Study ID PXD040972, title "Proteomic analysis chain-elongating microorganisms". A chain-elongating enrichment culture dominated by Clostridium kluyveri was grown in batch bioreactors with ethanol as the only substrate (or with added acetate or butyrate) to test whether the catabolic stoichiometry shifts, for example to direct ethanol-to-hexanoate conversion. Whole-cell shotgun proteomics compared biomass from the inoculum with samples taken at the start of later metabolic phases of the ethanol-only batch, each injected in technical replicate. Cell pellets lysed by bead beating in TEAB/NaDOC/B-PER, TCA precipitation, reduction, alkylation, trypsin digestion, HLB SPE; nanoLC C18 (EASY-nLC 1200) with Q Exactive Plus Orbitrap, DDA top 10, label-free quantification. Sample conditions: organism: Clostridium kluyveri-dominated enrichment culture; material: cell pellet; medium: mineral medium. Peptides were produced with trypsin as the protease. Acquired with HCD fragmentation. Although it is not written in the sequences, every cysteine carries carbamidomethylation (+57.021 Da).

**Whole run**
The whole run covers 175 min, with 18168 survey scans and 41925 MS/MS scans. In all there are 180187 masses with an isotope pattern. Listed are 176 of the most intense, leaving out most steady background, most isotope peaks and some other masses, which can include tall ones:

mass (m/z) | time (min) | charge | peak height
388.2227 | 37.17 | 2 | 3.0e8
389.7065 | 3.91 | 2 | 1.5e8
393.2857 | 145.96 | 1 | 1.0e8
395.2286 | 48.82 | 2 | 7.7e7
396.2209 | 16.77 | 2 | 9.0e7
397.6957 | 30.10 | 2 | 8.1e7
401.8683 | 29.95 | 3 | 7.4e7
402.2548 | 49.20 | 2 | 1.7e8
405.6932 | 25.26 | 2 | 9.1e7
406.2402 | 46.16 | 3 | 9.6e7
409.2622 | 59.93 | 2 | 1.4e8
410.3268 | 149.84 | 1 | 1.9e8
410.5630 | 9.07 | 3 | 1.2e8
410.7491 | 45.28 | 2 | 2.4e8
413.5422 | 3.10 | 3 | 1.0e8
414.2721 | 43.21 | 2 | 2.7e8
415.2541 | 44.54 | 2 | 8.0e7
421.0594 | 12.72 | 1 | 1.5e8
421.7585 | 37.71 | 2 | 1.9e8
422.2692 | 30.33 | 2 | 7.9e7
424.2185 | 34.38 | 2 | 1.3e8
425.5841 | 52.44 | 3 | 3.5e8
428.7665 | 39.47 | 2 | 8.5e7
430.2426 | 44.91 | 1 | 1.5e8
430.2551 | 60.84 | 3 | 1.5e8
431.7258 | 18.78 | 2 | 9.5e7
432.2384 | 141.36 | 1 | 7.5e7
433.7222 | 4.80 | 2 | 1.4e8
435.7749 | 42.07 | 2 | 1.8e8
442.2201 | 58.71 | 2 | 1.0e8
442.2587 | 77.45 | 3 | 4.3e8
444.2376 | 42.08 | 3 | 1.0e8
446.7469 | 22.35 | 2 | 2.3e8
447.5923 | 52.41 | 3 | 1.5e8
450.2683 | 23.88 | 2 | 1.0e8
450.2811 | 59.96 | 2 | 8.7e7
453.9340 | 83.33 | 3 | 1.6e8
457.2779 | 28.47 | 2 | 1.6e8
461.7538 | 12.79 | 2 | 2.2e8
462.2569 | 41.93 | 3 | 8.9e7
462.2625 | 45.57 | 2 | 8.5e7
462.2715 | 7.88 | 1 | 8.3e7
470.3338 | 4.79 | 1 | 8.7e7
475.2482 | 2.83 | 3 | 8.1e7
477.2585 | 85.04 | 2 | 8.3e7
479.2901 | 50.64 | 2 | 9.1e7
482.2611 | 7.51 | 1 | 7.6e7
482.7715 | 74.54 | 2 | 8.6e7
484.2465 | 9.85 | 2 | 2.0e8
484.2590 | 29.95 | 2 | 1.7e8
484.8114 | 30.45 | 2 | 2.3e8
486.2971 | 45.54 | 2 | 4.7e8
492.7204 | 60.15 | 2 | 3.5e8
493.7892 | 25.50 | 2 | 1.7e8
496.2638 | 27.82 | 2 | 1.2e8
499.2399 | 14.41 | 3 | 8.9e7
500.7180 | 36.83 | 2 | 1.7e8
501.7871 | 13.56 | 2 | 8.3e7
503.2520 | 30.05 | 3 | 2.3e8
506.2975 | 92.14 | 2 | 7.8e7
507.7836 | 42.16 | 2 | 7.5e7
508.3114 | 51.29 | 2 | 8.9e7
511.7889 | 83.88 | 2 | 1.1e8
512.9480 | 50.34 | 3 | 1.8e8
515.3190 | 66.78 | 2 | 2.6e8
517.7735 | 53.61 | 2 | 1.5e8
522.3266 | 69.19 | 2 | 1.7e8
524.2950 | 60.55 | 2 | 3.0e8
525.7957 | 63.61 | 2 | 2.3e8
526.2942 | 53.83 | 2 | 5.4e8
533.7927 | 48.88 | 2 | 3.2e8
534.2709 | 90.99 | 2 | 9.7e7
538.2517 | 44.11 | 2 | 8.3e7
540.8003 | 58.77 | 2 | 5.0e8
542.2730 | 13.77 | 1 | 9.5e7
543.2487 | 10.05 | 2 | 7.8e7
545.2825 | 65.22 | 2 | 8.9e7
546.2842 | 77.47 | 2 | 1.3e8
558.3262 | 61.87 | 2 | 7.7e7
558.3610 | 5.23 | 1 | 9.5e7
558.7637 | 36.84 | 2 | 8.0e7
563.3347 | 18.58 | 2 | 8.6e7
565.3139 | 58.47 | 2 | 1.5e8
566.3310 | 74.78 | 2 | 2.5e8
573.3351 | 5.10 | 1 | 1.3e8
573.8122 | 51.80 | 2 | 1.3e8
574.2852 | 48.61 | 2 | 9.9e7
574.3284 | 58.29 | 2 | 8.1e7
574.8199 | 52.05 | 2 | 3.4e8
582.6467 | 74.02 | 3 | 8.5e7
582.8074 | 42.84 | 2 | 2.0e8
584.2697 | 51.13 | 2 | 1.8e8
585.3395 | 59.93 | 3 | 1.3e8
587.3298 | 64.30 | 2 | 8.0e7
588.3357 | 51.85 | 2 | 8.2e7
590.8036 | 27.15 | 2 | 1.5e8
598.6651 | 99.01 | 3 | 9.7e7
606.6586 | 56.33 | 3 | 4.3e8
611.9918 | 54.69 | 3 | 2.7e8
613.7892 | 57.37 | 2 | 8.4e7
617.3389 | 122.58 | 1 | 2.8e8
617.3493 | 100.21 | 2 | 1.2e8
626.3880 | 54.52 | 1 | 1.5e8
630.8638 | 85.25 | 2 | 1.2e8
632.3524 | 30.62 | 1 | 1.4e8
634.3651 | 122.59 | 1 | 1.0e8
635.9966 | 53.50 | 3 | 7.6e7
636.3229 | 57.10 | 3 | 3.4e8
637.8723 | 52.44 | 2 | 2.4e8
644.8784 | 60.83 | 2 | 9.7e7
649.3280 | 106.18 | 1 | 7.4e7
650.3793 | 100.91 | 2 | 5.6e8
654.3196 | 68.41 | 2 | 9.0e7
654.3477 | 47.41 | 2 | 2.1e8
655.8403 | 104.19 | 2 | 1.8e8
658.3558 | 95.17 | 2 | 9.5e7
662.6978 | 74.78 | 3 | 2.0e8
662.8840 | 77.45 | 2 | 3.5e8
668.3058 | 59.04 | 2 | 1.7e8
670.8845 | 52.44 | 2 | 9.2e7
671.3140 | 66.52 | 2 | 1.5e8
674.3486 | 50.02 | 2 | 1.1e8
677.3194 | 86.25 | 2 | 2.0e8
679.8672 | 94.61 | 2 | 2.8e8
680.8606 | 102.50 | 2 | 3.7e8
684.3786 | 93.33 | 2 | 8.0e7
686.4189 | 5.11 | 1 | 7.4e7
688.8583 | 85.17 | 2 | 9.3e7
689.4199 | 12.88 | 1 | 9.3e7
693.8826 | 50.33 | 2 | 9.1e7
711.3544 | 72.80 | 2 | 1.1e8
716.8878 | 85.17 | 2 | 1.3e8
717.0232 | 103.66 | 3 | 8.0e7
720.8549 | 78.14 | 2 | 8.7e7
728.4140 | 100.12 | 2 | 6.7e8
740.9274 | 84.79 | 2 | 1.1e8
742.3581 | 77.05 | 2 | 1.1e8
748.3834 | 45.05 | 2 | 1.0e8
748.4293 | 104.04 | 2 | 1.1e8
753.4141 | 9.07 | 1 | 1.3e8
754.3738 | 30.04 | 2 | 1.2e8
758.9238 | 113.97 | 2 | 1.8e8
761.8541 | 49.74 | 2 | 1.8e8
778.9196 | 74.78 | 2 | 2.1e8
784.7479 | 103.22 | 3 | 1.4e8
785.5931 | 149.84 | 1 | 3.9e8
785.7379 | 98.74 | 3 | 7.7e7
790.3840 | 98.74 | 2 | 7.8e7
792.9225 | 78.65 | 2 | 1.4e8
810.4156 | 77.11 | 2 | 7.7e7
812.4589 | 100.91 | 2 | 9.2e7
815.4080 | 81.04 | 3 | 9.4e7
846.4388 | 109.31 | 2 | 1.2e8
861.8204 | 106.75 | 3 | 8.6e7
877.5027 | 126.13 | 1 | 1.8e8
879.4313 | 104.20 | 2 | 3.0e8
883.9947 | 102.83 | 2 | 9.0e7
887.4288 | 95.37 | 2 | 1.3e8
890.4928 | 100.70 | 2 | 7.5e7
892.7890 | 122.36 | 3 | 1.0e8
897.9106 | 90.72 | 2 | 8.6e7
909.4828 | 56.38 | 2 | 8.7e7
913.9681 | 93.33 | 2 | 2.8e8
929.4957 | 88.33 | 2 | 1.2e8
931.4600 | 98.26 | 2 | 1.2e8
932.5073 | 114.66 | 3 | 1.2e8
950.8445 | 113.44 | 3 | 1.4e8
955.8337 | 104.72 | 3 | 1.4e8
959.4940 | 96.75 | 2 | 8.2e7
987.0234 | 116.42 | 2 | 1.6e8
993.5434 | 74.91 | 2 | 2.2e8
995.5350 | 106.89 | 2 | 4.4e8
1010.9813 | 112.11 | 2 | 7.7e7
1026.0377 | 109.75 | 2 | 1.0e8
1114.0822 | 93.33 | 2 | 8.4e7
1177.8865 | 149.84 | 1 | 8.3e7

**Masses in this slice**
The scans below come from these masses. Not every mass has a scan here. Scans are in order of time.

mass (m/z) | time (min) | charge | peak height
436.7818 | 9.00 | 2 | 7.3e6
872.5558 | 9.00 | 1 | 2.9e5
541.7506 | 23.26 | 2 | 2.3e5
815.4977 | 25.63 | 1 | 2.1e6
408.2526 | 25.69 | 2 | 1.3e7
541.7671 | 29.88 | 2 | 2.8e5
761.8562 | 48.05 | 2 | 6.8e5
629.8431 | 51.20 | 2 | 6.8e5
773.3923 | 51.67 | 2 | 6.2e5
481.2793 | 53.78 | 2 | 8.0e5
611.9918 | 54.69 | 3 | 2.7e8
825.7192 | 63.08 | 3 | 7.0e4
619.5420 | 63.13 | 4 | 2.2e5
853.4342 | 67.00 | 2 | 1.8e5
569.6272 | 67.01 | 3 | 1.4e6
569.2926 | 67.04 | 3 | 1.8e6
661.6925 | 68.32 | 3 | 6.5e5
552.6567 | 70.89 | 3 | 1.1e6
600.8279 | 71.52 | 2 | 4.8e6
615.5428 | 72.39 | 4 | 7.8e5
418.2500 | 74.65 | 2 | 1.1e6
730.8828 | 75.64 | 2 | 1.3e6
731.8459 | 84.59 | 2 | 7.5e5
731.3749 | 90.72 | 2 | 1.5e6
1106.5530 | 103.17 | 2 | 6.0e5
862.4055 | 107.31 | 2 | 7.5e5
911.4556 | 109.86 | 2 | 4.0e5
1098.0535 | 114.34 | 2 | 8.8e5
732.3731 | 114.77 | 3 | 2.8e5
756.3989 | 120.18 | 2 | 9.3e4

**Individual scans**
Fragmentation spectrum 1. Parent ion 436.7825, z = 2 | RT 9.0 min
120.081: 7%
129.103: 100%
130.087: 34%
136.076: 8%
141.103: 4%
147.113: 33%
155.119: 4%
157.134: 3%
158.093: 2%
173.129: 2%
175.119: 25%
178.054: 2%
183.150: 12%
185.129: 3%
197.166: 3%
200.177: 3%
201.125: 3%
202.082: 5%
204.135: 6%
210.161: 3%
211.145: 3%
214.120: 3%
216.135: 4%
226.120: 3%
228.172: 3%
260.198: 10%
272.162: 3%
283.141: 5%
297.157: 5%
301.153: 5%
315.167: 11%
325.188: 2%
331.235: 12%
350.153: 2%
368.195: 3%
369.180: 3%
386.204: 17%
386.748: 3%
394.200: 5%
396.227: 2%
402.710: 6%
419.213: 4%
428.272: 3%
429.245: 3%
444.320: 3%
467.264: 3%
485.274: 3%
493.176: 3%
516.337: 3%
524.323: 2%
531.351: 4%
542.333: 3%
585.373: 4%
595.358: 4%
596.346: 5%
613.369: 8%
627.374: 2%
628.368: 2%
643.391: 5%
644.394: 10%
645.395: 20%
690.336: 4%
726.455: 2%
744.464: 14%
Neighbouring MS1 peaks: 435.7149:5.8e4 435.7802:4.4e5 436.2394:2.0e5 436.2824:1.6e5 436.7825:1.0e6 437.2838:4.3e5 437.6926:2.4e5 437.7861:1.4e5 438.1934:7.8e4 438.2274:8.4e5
Ions assigned:
129.103	y1-H2O
130.087	y1-NH3
147.113	y1
200.177	a2
210.161	b2-H2O
211.145	b2-NH3
228.172	b2
260.198	y2
272.162	int(SIA)
283.141	int(VNS-H2O)
297.157	int(NSI-H2O)
301.153	int(VNS)
315.167	int(NSI)
325.188	b3-NH3
331.235	y3
386.204	int(NSIA)
428.272	prec-NH3^2
429.245	b4
444.320	y4
524.323	b5-H2O
531.351	y5
542.333	b5
585.373	a6
595.358	b6-H2O
596.346	b6-NH3
613.369	b6
628.368	y6-NH3
645.395	y6
726.455	b7
744.464	y7
Candidate sequences:
- KVNSIAIK: 0.99

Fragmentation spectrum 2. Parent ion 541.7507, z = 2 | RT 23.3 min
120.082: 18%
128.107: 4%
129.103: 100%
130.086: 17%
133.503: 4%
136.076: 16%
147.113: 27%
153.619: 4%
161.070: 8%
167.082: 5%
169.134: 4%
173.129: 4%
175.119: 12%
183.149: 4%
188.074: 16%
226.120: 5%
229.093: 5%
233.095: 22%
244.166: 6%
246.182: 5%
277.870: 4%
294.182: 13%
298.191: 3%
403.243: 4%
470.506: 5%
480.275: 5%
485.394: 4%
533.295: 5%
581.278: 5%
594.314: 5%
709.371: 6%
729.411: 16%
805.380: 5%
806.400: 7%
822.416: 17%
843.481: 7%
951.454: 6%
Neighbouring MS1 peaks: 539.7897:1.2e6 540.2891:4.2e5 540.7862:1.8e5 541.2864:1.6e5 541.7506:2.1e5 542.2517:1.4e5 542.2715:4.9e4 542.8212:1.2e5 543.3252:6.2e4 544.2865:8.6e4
Ions assigned:
120.082	imm. F
129.103	y1-H2O
130.086	y1-NH3
147.113	y1
233.095	a2
294.182	y2
480.275	y4
594.314	y5
805.380	y7-NH3
822.416	y7
951.454	y8
Candidate sequences:
- MENNNSVFK: 0.99

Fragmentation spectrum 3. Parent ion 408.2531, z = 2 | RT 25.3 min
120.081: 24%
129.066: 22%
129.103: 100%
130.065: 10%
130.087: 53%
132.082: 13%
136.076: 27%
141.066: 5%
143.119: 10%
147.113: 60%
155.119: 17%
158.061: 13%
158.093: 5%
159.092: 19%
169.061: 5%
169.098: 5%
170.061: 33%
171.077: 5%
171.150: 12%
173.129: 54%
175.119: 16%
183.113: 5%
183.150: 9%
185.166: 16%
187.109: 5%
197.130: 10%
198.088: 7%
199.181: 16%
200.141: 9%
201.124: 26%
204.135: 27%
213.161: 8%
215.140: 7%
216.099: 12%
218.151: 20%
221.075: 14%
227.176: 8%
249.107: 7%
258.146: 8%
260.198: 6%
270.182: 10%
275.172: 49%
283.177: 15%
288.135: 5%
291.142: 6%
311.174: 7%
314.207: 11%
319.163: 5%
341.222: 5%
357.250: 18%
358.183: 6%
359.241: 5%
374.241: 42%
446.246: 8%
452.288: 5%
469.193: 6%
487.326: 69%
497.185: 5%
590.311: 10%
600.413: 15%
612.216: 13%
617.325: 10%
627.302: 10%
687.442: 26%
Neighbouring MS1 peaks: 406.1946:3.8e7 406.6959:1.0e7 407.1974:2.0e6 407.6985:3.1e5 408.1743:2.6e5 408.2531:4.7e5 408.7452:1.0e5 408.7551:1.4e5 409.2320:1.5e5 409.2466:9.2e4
Ions assigned:
129.066	b2
129.103	y1-H2O
130.087	y1-NH3
147.113	y1
198.088	b3-H2O
200.141	y2-H2O
201.124	y2-NH3
216.099	b3
218.151	y2
258.146	y3-NH3
270.182	int(LVG)
275.172	y3
311.174	b4-H2O
314.207	int(SIL)
341.222	int(LVGA)
374.241	y4
487.326	y5
600.413	y6
687.442	y7
Candidate sequences:
- GASILVGAK: 0.98

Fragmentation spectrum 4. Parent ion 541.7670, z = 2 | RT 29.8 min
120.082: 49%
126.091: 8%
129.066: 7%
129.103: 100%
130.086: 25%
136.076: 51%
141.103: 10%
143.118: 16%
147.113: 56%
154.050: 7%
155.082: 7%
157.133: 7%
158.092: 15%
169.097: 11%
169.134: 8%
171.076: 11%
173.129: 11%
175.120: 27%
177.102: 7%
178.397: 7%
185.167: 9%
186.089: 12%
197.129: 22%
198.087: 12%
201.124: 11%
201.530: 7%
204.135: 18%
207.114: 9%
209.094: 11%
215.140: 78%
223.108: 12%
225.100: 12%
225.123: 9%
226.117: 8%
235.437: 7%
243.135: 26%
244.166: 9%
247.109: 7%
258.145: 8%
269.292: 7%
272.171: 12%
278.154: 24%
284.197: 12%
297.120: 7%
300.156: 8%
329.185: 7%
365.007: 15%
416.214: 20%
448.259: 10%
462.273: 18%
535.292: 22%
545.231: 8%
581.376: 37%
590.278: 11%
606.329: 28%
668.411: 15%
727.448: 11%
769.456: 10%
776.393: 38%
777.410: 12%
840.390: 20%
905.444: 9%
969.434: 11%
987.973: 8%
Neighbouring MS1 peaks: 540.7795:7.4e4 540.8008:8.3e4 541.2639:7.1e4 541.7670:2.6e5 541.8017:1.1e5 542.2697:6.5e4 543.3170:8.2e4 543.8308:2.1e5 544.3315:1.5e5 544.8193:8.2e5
Ions assigned:
129.103	y1-H2O
130.086	y1-NH3
147.113	y1
215.140	a2
225.123	b2-H2O
243.135	b2
258.145	int(SGL)
278.154	y2
329.185	int(ASGL)
448.259	y4
535.292	y5
606.329	y6
840.390	y8
905.444	y9-CH4SO
969.434	y9
Candidate sequences:
- IESM(ox)ASGLMK: 0.99

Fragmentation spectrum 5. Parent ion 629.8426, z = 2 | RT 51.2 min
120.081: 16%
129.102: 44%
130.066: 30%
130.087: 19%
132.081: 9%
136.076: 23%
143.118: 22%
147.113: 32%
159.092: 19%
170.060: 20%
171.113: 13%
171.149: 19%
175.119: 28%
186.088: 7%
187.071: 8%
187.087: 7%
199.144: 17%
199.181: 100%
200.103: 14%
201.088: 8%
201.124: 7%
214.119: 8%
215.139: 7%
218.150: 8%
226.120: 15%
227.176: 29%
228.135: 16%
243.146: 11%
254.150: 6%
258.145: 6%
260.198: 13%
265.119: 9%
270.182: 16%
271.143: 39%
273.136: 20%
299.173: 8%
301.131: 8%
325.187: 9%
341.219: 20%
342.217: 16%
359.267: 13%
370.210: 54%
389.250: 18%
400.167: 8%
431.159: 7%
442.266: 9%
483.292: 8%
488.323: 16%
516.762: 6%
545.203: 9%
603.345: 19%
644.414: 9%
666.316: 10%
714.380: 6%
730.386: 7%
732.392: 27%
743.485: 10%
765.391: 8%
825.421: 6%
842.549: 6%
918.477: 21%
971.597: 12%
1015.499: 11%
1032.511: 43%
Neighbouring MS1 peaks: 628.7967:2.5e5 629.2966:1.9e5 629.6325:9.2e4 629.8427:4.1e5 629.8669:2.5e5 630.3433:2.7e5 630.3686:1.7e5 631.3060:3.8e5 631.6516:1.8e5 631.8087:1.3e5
Ions assigned:
129.102	y1-H2O
130.087	y1-NH3
147.113	y1
159.092	imm. W
199.181	a2
227.176	b2
341.219	b3
389.250	y3
431.159	int(WED)
488.323	y4
516.762	y8^2
545.203	int(NWED)
603.345	y5
714.380	y6-H2O
732.392	y6
918.477	y7
1015.499	y8-NH3
1032.511	y8
Candidate sequences:
- LINWEDVNKK: 0.99

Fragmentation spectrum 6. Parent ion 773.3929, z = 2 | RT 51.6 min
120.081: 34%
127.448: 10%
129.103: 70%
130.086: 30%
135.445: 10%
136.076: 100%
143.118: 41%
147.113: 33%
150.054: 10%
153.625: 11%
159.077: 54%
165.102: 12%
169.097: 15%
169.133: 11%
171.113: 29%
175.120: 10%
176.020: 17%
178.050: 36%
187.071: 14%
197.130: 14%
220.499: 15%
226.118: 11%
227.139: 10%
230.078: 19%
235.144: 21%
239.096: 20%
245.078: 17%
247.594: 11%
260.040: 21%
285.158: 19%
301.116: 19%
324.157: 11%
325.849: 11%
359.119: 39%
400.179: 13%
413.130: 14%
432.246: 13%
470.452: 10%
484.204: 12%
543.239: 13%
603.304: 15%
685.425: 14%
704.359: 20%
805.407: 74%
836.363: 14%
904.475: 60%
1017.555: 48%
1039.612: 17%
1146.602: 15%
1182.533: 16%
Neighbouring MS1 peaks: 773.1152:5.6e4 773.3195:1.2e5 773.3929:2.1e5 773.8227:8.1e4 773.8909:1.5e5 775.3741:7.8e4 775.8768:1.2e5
Ions assigned:
129.103	y1-H2O
130.086	y1-NH3
143.118	a2
147.113	y1
171.113	b2
285.158	b3
301.116	int(AND)
359.119	int(NDE)
400.179	b4
432.246	y4
603.304	y6
704.359	y7
805.407	y8
904.475	y9
1017.555	y10
1146.602	y11
Candidate sequences:
- VANDELVTTGNLGDK: 0.99

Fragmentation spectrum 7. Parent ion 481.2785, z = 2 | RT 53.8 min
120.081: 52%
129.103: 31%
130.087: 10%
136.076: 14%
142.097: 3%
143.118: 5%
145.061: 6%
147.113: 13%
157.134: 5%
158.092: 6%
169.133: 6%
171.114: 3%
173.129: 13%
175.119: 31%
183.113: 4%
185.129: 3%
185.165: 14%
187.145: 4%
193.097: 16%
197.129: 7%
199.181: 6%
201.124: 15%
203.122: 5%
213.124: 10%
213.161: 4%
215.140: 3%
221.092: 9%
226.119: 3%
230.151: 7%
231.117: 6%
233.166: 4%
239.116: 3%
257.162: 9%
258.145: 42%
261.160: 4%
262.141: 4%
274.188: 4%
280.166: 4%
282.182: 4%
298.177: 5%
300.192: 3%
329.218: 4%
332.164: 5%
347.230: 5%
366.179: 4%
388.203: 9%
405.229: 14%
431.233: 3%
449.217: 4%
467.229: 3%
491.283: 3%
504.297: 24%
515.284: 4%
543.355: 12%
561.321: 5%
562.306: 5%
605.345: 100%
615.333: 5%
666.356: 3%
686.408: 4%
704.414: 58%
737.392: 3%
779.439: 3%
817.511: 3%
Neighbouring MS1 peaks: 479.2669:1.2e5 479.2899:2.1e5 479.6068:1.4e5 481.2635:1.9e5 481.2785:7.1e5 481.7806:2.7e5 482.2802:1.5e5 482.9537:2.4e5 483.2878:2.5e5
Ions assigned:
143.118	int(GL-CO)
145.061	b2
158.092	y1-NH3
171.114	int(GL)
173.129	int(VT-CO)
175.119	y1
183.113	int(VT-H2O)
185.165	int(LV-CO)
201.124	int(VT)
203.122	int(VM-CO)
213.161	int(LV)
230.151	a3
231.117	int(VM)
257.162	y2-NH3
258.145	b3
274.188	y2
282.182	int(VTV-H2O)
300.192	int(VTV)
332.164	int(TVM)
388.203	y3-NH3
405.229	y3
431.233	int(VTVM)
504.297	y4
605.345	y5
686.408	y6-H2O
704.414	y6
Candidate sequences:
- SGLVTVMVR: 0.99

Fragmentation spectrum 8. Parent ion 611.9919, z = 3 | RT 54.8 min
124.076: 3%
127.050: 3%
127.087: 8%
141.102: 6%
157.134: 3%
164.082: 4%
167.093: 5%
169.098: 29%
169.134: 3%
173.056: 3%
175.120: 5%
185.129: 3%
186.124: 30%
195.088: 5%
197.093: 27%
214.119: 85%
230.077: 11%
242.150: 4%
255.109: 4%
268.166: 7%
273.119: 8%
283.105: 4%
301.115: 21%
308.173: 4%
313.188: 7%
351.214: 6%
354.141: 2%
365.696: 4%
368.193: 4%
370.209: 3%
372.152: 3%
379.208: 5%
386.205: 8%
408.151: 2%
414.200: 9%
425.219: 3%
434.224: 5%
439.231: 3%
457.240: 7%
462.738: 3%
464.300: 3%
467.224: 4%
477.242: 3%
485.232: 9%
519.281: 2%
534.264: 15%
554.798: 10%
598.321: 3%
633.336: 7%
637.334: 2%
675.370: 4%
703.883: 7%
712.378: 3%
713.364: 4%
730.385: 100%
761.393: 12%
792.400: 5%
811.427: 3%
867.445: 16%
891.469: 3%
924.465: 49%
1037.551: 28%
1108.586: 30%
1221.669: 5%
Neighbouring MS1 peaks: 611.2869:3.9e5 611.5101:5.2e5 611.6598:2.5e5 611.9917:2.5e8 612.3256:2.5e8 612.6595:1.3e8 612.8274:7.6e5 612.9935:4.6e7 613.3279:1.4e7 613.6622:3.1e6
Ions assigned: none made
Candidate sequences: no confident match

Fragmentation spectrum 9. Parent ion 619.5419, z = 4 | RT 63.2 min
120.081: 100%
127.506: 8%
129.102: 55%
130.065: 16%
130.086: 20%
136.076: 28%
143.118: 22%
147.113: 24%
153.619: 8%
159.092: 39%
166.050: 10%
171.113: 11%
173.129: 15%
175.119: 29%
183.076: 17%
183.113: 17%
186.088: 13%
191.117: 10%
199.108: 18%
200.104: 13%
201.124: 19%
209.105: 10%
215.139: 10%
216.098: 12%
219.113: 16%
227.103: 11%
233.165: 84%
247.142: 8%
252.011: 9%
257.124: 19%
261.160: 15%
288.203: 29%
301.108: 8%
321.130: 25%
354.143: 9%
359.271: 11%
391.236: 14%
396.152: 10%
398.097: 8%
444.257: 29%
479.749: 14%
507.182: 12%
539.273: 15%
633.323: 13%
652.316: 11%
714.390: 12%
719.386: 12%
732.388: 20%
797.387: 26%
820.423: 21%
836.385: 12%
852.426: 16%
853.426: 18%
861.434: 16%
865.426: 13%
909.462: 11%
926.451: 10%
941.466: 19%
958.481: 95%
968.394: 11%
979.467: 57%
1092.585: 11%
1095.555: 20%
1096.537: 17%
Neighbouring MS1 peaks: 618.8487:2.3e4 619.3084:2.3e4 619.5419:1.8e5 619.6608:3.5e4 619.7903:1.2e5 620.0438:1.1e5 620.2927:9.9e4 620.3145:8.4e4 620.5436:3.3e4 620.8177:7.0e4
Ions assigned:
175.119	y1
183.076	b2-NH3
200.104	b2
288.203	y2
396.152	int(EEH)
479.749	y8^2
539.273	y9-H2O^2
633.323	y5
714.390	y6-H2O
732.388	y6
861.434	y7
941.466	y8-NH3
958.481	y8
1095.555	y9
Candidate sequences:
- AQEEHPEAEM(ox)LVHPEVSEEIR: 0.90

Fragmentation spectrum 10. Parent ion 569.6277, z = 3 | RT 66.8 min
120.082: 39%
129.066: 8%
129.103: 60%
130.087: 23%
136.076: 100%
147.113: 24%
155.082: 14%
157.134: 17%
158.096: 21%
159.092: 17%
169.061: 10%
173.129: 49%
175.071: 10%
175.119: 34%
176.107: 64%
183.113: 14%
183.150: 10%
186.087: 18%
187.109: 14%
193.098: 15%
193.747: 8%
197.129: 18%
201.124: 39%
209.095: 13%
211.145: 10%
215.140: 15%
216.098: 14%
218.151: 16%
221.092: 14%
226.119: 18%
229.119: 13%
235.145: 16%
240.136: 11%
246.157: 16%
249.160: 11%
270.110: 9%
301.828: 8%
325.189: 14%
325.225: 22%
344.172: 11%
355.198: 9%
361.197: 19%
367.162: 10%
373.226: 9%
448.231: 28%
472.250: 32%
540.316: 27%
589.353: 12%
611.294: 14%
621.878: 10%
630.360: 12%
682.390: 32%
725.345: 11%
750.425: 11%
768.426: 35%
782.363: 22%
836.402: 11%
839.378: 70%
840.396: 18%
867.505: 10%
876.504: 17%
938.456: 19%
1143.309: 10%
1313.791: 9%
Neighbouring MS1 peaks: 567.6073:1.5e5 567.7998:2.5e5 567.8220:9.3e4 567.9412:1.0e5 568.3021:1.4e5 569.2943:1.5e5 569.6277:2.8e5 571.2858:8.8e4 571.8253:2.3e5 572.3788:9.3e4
Ions assigned:
136.076	imm. Y
159.092	imm. W
175.119	y1
325.225	b3
344.172	y2-NH3
361.197	y2
448.231	y3
540.316	b5
611.294	y4
725.345	y5
750.425	b7-H2O
768.426	b7
782.363	y6
839.378	y7
867.505	b8
938.456	y8
Candidate sequences:
- KPVSQLDVGGNYSWR at M+1: 0.99

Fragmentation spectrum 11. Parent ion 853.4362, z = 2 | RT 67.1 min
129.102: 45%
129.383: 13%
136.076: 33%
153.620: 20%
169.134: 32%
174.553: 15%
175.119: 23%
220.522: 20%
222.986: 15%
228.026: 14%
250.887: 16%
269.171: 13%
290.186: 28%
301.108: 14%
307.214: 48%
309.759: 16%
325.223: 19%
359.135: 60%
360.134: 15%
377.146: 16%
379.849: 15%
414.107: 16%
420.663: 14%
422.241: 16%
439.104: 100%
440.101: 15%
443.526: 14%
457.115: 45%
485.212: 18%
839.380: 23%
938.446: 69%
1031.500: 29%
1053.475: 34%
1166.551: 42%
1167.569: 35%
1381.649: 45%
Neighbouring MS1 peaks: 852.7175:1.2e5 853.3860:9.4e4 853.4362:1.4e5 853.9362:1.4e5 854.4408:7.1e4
Ions assigned:
136.076	imm. Y
175.119	y1
307.214	b3-H2O
325.223	b3
839.380	y7
938.446	y8
1053.475	y9
1166.551	y10
1381.649	y12
Candidate sequences:
- KPVSQLDVGGNYSWR: 0.90

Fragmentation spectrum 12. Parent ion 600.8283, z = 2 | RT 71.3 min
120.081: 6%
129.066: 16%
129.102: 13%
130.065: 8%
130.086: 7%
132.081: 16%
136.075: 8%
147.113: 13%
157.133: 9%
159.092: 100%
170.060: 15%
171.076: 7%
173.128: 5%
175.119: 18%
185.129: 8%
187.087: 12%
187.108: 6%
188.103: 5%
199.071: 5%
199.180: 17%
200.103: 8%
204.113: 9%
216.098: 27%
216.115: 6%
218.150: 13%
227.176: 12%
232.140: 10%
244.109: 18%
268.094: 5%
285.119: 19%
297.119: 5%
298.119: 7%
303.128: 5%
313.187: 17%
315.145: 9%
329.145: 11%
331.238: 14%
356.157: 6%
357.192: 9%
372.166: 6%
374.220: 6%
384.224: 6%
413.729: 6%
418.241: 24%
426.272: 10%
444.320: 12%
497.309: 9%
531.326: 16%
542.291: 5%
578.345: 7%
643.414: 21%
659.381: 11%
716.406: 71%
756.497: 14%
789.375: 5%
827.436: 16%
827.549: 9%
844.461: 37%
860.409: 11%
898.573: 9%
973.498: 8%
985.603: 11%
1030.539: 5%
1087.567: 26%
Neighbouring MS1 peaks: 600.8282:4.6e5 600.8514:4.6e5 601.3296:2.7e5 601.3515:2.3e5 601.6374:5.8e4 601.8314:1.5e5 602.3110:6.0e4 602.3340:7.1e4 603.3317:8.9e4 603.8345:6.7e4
Ions assigned: none made
Candidate sequences: not identified

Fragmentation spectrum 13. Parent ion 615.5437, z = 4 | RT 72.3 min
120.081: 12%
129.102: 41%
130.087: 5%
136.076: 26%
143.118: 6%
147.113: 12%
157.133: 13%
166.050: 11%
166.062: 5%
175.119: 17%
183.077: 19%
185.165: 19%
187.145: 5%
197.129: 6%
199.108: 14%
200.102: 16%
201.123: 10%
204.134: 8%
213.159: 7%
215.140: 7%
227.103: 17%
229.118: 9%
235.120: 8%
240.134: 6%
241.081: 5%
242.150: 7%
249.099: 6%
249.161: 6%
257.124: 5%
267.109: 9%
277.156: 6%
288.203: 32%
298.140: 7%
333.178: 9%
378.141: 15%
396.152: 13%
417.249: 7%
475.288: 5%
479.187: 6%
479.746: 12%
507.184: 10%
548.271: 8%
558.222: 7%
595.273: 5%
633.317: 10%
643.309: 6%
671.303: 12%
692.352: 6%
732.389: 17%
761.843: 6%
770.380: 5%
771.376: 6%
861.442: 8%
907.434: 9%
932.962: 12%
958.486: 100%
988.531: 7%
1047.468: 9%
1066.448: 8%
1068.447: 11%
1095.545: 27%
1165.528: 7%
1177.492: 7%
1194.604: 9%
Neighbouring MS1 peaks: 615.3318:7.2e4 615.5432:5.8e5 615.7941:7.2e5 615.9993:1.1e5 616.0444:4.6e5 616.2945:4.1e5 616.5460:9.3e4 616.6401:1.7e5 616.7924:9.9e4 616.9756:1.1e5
Relative to scan 9, the neutral mass is about 15.99 Da lighter. Recurring here: that scan's y1, y2, y5, y6, y7, y8, y8^2 and y9.
Ions assigned:
175.119	y1
183.077	b2-NH3
200.102	b2
288.203	y2
298.140	int(PEA)
378.141	int(EEH-H2O)
396.152	int(EEH)
417.249	y3
479.746	y8^2
548.271	y9^2
558.222	int(PEAEM)
633.317	y5
671.303	int(PEAEML)
732.389	y6
861.442	y7
932.962	y16^2
958.486	y8
1095.545	y9
1194.604	y10
Candidate sequences:
- AQEEHPEAEMLVHPEVSEEIR: 0.99

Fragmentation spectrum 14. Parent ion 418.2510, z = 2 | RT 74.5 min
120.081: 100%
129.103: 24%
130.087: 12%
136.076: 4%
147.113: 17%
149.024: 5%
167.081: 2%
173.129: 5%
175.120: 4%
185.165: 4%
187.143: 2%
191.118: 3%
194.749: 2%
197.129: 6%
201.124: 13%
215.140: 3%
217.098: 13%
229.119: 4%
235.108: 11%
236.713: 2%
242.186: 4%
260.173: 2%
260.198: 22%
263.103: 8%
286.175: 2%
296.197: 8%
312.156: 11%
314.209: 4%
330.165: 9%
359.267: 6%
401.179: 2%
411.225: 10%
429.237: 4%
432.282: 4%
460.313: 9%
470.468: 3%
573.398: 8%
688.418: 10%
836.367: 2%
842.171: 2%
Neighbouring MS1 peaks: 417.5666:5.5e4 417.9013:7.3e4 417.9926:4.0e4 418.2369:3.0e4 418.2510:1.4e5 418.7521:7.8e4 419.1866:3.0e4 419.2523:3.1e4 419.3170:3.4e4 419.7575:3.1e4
Ions assigned:
120.081	imm. F
129.103	y1-H2O
130.087	y1-NH3
147.113	y1
173.129	int(TV-CO)
187.143	int(IT-CO)
197.129	int(IT-H2O)
201.124	int(TV)
215.140	int(IT)
229.119	int(DI)
235.108	a2
242.186	y2-H2O
260.198	y2
263.103	b2
296.197	int(ITV-H2O)
312.156	int(DIT-H2O)
314.209	int(ITV)
330.165	int(DIT)
359.267	y3
429.237	int(DITV)
460.313	y4
573.398	y5
Candidate sequences:
- FDITVLK: 0.99

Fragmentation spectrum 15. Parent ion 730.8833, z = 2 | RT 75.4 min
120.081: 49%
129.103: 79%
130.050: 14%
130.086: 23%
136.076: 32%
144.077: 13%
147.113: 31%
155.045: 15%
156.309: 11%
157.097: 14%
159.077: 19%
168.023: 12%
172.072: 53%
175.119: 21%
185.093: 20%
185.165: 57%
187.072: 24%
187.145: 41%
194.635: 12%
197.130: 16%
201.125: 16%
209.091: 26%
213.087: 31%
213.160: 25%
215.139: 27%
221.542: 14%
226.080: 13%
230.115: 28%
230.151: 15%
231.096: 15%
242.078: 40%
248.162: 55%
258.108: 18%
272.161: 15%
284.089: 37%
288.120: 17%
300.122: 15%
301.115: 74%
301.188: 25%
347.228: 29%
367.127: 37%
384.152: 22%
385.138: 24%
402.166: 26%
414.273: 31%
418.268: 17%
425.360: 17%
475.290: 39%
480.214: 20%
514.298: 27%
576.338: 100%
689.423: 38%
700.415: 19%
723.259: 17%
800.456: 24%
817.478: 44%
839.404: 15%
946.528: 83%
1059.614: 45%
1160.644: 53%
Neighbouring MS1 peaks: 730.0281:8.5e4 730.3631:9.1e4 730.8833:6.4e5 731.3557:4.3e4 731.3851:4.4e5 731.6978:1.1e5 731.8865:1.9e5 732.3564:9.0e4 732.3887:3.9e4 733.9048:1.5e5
Ions assigned:
129.103	y1-H2O
130.086	y1-NH3
144.077	a2
147.113	y1
155.045	b2-NH3
159.077	int(TG)
172.072	b2
187.072	int(GE)
187.145	int(TI-CO)
197.130	int(TI-H2O)
201.125	int(VT)
213.087	int(ET-H2O)
215.139	int(TI)
230.115	int(TGA)
230.151	y2-H2O
231.096	int(ET)
248.162	y2
258.108	int(EQ)
272.161	int(ITG)
284.089	b3-NH3
288.120	int(GET)
301.115	b3
347.228	y3
384.152	b4-H2O
385.138	b4-NH3
402.166	b4
418.268	y4
475.290	y5
576.338	y6
689.423	y7
800.456	y8-NH3
817.478	y8
946.528	y9
1059.614	y10
1160.644	y11
Candidate sequences:
- NGETIEQITGAVTK: 0.99

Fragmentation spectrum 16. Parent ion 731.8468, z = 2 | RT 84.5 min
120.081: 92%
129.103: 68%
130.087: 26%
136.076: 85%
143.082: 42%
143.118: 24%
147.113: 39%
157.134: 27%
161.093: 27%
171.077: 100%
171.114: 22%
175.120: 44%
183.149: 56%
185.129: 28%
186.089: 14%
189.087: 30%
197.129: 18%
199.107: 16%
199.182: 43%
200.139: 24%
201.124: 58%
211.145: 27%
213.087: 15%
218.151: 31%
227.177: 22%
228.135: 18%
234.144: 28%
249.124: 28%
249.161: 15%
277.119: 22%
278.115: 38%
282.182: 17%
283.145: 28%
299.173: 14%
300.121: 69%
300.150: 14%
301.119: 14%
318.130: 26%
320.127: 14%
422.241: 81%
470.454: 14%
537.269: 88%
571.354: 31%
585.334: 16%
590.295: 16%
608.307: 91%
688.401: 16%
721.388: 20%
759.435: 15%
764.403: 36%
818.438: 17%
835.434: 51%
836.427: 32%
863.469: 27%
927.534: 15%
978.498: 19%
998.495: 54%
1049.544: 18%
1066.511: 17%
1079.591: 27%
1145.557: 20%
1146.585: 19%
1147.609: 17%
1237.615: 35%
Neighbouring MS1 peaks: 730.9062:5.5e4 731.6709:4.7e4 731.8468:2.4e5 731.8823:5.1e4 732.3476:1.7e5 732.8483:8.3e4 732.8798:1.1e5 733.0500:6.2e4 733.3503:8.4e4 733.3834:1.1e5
Ions assigned:
120.081	imm. F
129.103	y1-H2O
130.087	y1-NH3
136.076	imm. Y
147.113	y1
157.134	int(IA-CO)
161.093	a2
171.077	b2-H2O
185.129	int(IA)
189.087	b2
200.139	y2-H2O
201.124	y2-NH3
218.151	y2
228.135	int(NI)
249.124	int(EF-CO)
277.119	int(EF)
278.115	int(YN)
299.173	int(NIA)
300.121	b3-H2O
318.130	b3
320.127	int(N(deam)GF)
422.241	y4
537.269	y5
608.307	y6
721.388	y7
835.434	y8
998.495	y9
1145.557	y10
Candidate sequences:
- STEFYNIAN(deam)GFAK: 0.99

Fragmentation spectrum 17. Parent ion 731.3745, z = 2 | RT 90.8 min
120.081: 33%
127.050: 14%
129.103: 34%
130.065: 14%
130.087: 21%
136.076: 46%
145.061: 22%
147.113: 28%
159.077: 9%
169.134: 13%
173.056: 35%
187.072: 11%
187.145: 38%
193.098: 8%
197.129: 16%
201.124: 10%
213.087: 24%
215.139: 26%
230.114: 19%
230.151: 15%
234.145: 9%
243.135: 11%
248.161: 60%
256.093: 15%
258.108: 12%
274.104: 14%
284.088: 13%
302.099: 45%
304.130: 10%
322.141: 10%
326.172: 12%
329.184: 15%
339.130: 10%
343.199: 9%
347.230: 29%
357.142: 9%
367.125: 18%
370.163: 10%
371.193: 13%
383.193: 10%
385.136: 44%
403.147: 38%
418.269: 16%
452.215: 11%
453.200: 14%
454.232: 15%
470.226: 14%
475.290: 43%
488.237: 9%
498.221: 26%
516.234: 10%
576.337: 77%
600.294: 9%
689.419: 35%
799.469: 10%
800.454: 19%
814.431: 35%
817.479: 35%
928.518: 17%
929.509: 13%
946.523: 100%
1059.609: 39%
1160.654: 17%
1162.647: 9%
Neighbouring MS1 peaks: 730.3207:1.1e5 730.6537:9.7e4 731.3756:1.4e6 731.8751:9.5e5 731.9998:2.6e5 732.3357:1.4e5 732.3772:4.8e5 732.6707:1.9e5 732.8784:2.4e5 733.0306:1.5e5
Against scan 15, this peptide measures about 0.98 Da heavier. Shared peaks include that scan's y4, y5, y6, y7, y8, y9, y10 and y11. Moved by the same mass: scan 15's b2 to 173.056, b3 to 302.099, b4 to 403.147.
Ions assigned:
129.103	y1-H2O
130.087	y1-NH3
145.061	a2
147.113	y1
159.077	int(TG)
173.056	b2
187.072	int(GE)
187.145	int(TI-CO)
197.129	int(TI-H2O)
201.124	int(VT)
215.139	int(TI)
230.114	int(TGA)
230.151	y2-H2O
243.135	int(IE)
248.161	y2
258.108	int(EQ)
274.104	a3
284.088	b3-H2O
302.099	b3
329.184	int(TGAV)
343.199	int(QIT)
347.230	y3
371.193	int(IEQ)
385.136	b4-H2O
403.147	b4
418.269	y4
475.290	y5
488.237	a5
498.221	b5-H2O
516.234	b5
576.337	y6
689.419	y7
799.469	y8-H2O
800.454	y8-NH3
817.479	y8
928.518	y9-H2O
946.523	y9
1059.609	y10
1160.654	y11
Candidate sequences:
- N(deam)GETIEQITGAVTK: 0.99

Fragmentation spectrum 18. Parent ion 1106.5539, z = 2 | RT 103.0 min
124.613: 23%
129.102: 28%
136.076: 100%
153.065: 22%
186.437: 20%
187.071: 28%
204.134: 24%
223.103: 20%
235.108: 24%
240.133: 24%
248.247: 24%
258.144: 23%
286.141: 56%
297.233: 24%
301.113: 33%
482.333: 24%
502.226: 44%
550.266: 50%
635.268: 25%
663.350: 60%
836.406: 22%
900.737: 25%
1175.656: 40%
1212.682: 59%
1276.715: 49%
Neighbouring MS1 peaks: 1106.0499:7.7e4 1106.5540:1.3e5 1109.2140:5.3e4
Ions assigned:
129.102	y1-H2O
136.076	imm. Y
187.071	b2
204.134	y2
235.108	int(YA)
258.144	a3
286.141	b3
301.113	int(AGGD)
502.226	b5-H2O
550.266	y6
663.350	y7
1175.656	y13
Candidate sequences:
- EGVYAGGDSVTGAATVILAM(ox)GAGK at M+1: 0.90

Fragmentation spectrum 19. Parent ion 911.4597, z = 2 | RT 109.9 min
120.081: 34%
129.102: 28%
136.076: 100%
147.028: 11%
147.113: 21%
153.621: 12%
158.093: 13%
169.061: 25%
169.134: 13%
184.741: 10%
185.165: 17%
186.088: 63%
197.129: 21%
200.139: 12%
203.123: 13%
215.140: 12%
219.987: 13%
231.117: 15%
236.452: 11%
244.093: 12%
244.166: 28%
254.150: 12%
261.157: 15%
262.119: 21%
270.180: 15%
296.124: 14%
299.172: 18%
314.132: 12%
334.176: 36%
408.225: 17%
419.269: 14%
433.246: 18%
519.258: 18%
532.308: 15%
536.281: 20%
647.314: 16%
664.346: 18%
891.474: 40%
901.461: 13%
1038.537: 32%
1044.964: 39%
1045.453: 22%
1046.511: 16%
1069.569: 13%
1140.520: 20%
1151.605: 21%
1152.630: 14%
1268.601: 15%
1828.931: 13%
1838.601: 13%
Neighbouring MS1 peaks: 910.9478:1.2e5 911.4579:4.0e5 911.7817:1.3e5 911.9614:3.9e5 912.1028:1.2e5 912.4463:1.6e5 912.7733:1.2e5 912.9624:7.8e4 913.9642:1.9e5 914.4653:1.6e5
Ions assigned:
120.081	imm. F
129.102	y1-H2O
147.113	y1
158.093	a2
169.061	b2-NH3
186.088	b2
299.172	b3
408.225	y3
519.258	y4-NH3
536.281	y4
647.314	y5-NH3
664.346	y5
891.474	y7
1038.537	y8
Candidate sequences:
- GQLQDEIFNIQQNFK: 0.99

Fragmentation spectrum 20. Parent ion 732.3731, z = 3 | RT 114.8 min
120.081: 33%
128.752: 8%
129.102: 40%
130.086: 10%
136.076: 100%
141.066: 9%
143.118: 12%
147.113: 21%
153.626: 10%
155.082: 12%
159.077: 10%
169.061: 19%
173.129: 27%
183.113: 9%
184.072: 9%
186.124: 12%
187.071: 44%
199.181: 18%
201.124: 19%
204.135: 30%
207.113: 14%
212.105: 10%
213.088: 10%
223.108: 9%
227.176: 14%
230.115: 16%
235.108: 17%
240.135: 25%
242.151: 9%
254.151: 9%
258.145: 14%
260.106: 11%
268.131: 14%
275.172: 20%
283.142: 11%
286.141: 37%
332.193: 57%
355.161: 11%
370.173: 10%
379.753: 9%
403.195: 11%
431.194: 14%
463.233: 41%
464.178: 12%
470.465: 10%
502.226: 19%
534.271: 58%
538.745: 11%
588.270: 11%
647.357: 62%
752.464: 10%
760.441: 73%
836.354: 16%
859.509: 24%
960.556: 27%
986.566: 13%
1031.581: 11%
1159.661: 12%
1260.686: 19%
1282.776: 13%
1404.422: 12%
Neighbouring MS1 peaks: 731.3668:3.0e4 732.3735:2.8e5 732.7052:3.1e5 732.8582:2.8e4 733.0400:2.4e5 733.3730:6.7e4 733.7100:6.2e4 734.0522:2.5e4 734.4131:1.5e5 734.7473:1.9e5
Ions assigned:
129.102	y1-H2O
130.086	y1-NH3
136.076	imm. Y
147.113	y1
159.077	a2
169.061	b2-H2O
173.129	int(VT-CO)
183.113	int(VT-H2O)
186.124	y2-H2O
187.071	b2
199.181	int(IL-CO)
201.124	int(VT)
204.135	y2
207.113	int(YA-CO)
212.105	int(TGA-H2O)
227.176	int(IL)
230.115	int(TGA)
235.108	int(YA)
258.145	a3
260.106	int(AMG)
268.131	b3-H2O
275.172	y3
286.141	b3
332.193	y4
431.194	b4-H2O
463.233	y5
502.226	b5-H2O
534.271	y6
647.357	y7
760.441	y8
836.354	b9
859.509	y9
960.556	y10
1031.581	y11
1159.661	y13
1260.686	y14
Candidate sequences:
- EGVYAGGDSVTGAATVILAMGAGK: 0.99

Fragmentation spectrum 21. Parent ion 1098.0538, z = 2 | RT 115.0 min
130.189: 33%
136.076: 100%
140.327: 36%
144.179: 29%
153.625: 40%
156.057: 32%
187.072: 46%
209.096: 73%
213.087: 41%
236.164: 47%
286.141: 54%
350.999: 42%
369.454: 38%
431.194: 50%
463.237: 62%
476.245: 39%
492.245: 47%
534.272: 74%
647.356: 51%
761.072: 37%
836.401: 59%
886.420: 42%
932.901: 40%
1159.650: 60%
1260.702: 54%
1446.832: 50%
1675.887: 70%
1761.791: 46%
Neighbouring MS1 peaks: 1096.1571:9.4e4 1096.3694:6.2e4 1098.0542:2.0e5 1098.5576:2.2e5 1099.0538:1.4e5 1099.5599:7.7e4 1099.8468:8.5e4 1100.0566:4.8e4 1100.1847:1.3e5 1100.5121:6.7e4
Same neutral mass as scan 20, at another charge and at about the same time. Shared peaks include that scan's b2, b3, y5, y6, y7, y13 and y14.
Ions assigned:
136.076	imm. Y
187.072	b2
286.141	b3
431.194	b4-H2O
463.237	y5
534.272	y6
647.356	y7
1159.650	y13
1260.702	y14
1675.887	y19
Candidate sequences:
- EGVYAGGDSVTGAATVILAMGAGK: 0.90

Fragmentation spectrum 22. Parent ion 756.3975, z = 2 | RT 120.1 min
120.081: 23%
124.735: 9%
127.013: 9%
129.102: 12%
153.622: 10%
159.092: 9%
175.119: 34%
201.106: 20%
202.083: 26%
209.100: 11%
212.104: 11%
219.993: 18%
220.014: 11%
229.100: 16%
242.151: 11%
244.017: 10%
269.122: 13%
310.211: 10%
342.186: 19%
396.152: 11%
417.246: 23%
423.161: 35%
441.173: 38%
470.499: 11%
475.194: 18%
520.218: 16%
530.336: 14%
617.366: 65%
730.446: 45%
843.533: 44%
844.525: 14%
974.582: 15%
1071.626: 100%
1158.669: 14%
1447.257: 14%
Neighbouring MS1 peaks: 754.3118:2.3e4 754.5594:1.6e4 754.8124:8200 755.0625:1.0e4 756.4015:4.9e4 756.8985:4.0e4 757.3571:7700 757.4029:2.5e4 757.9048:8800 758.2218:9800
Ions assigned:
175.119	y1
201.106	int(PM-CO)
202.083	int(NS)
212.104	a3
229.100	int(PM)
342.186	int(PML)
417.246	y3
423.161	b5-H2O
441.173	b5
520.218	b6-H2O
530.336	y4
617.366	y5
730.446	y6
843.533	y7
974.582	y8
1071.626	y9
1158.669	y10
Candidate sequences:
- (pyro)-QGANSPMLLSLLER: 0.99

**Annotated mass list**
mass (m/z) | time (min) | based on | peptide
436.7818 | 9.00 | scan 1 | KVNSIAIK
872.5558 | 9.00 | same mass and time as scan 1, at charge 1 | KVNSIAIK
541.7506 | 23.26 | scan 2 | MENNNSVFK
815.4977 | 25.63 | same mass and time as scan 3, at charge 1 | GASILVGAK
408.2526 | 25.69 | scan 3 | GASILVGAK
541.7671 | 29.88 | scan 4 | IESM(ox)ASGLMK
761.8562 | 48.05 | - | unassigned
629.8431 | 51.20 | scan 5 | LINWEDVNKK
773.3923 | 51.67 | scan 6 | VANDELVTTGNLGDK
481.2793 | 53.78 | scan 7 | SGLVTVMVR
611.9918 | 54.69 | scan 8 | unassigned
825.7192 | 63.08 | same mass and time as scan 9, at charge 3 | AQEEHPEAEM(ox)LVHPEVSEEIR
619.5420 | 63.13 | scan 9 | AQEEHPEAEM(ox)LVHPEVSEEIR
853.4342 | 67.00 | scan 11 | KPVSQLDVGGNYSWR
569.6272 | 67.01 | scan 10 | KPVSQLDVGGNYSWR at M+1
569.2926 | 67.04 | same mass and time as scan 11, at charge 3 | KPVSQLDVGGNYSWR
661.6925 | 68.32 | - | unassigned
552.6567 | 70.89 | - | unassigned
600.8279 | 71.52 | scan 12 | unassigned
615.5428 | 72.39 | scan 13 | AQEEHPEAEMLVHPEVSEEIR
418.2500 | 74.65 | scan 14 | FDITVLK
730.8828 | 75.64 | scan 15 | NGETIEQITGAVTK
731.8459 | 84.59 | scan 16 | STEFYNIAN(deam)GFAK
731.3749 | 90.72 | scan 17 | N(deam)GETIEQITGAVTK
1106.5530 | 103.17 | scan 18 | EGVYAGGDSVTGAATVILAM(ox)GAGK at M+1
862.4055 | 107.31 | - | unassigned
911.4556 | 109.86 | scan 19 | GQLQDEIFNIQQNFK
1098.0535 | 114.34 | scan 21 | EGVYAGGDSVTGAATVILAMGAGK
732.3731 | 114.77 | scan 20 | EGVYAGGDSVTGAATVILAMGAGK
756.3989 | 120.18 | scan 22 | (pyro)-QGANSPMLLSLLER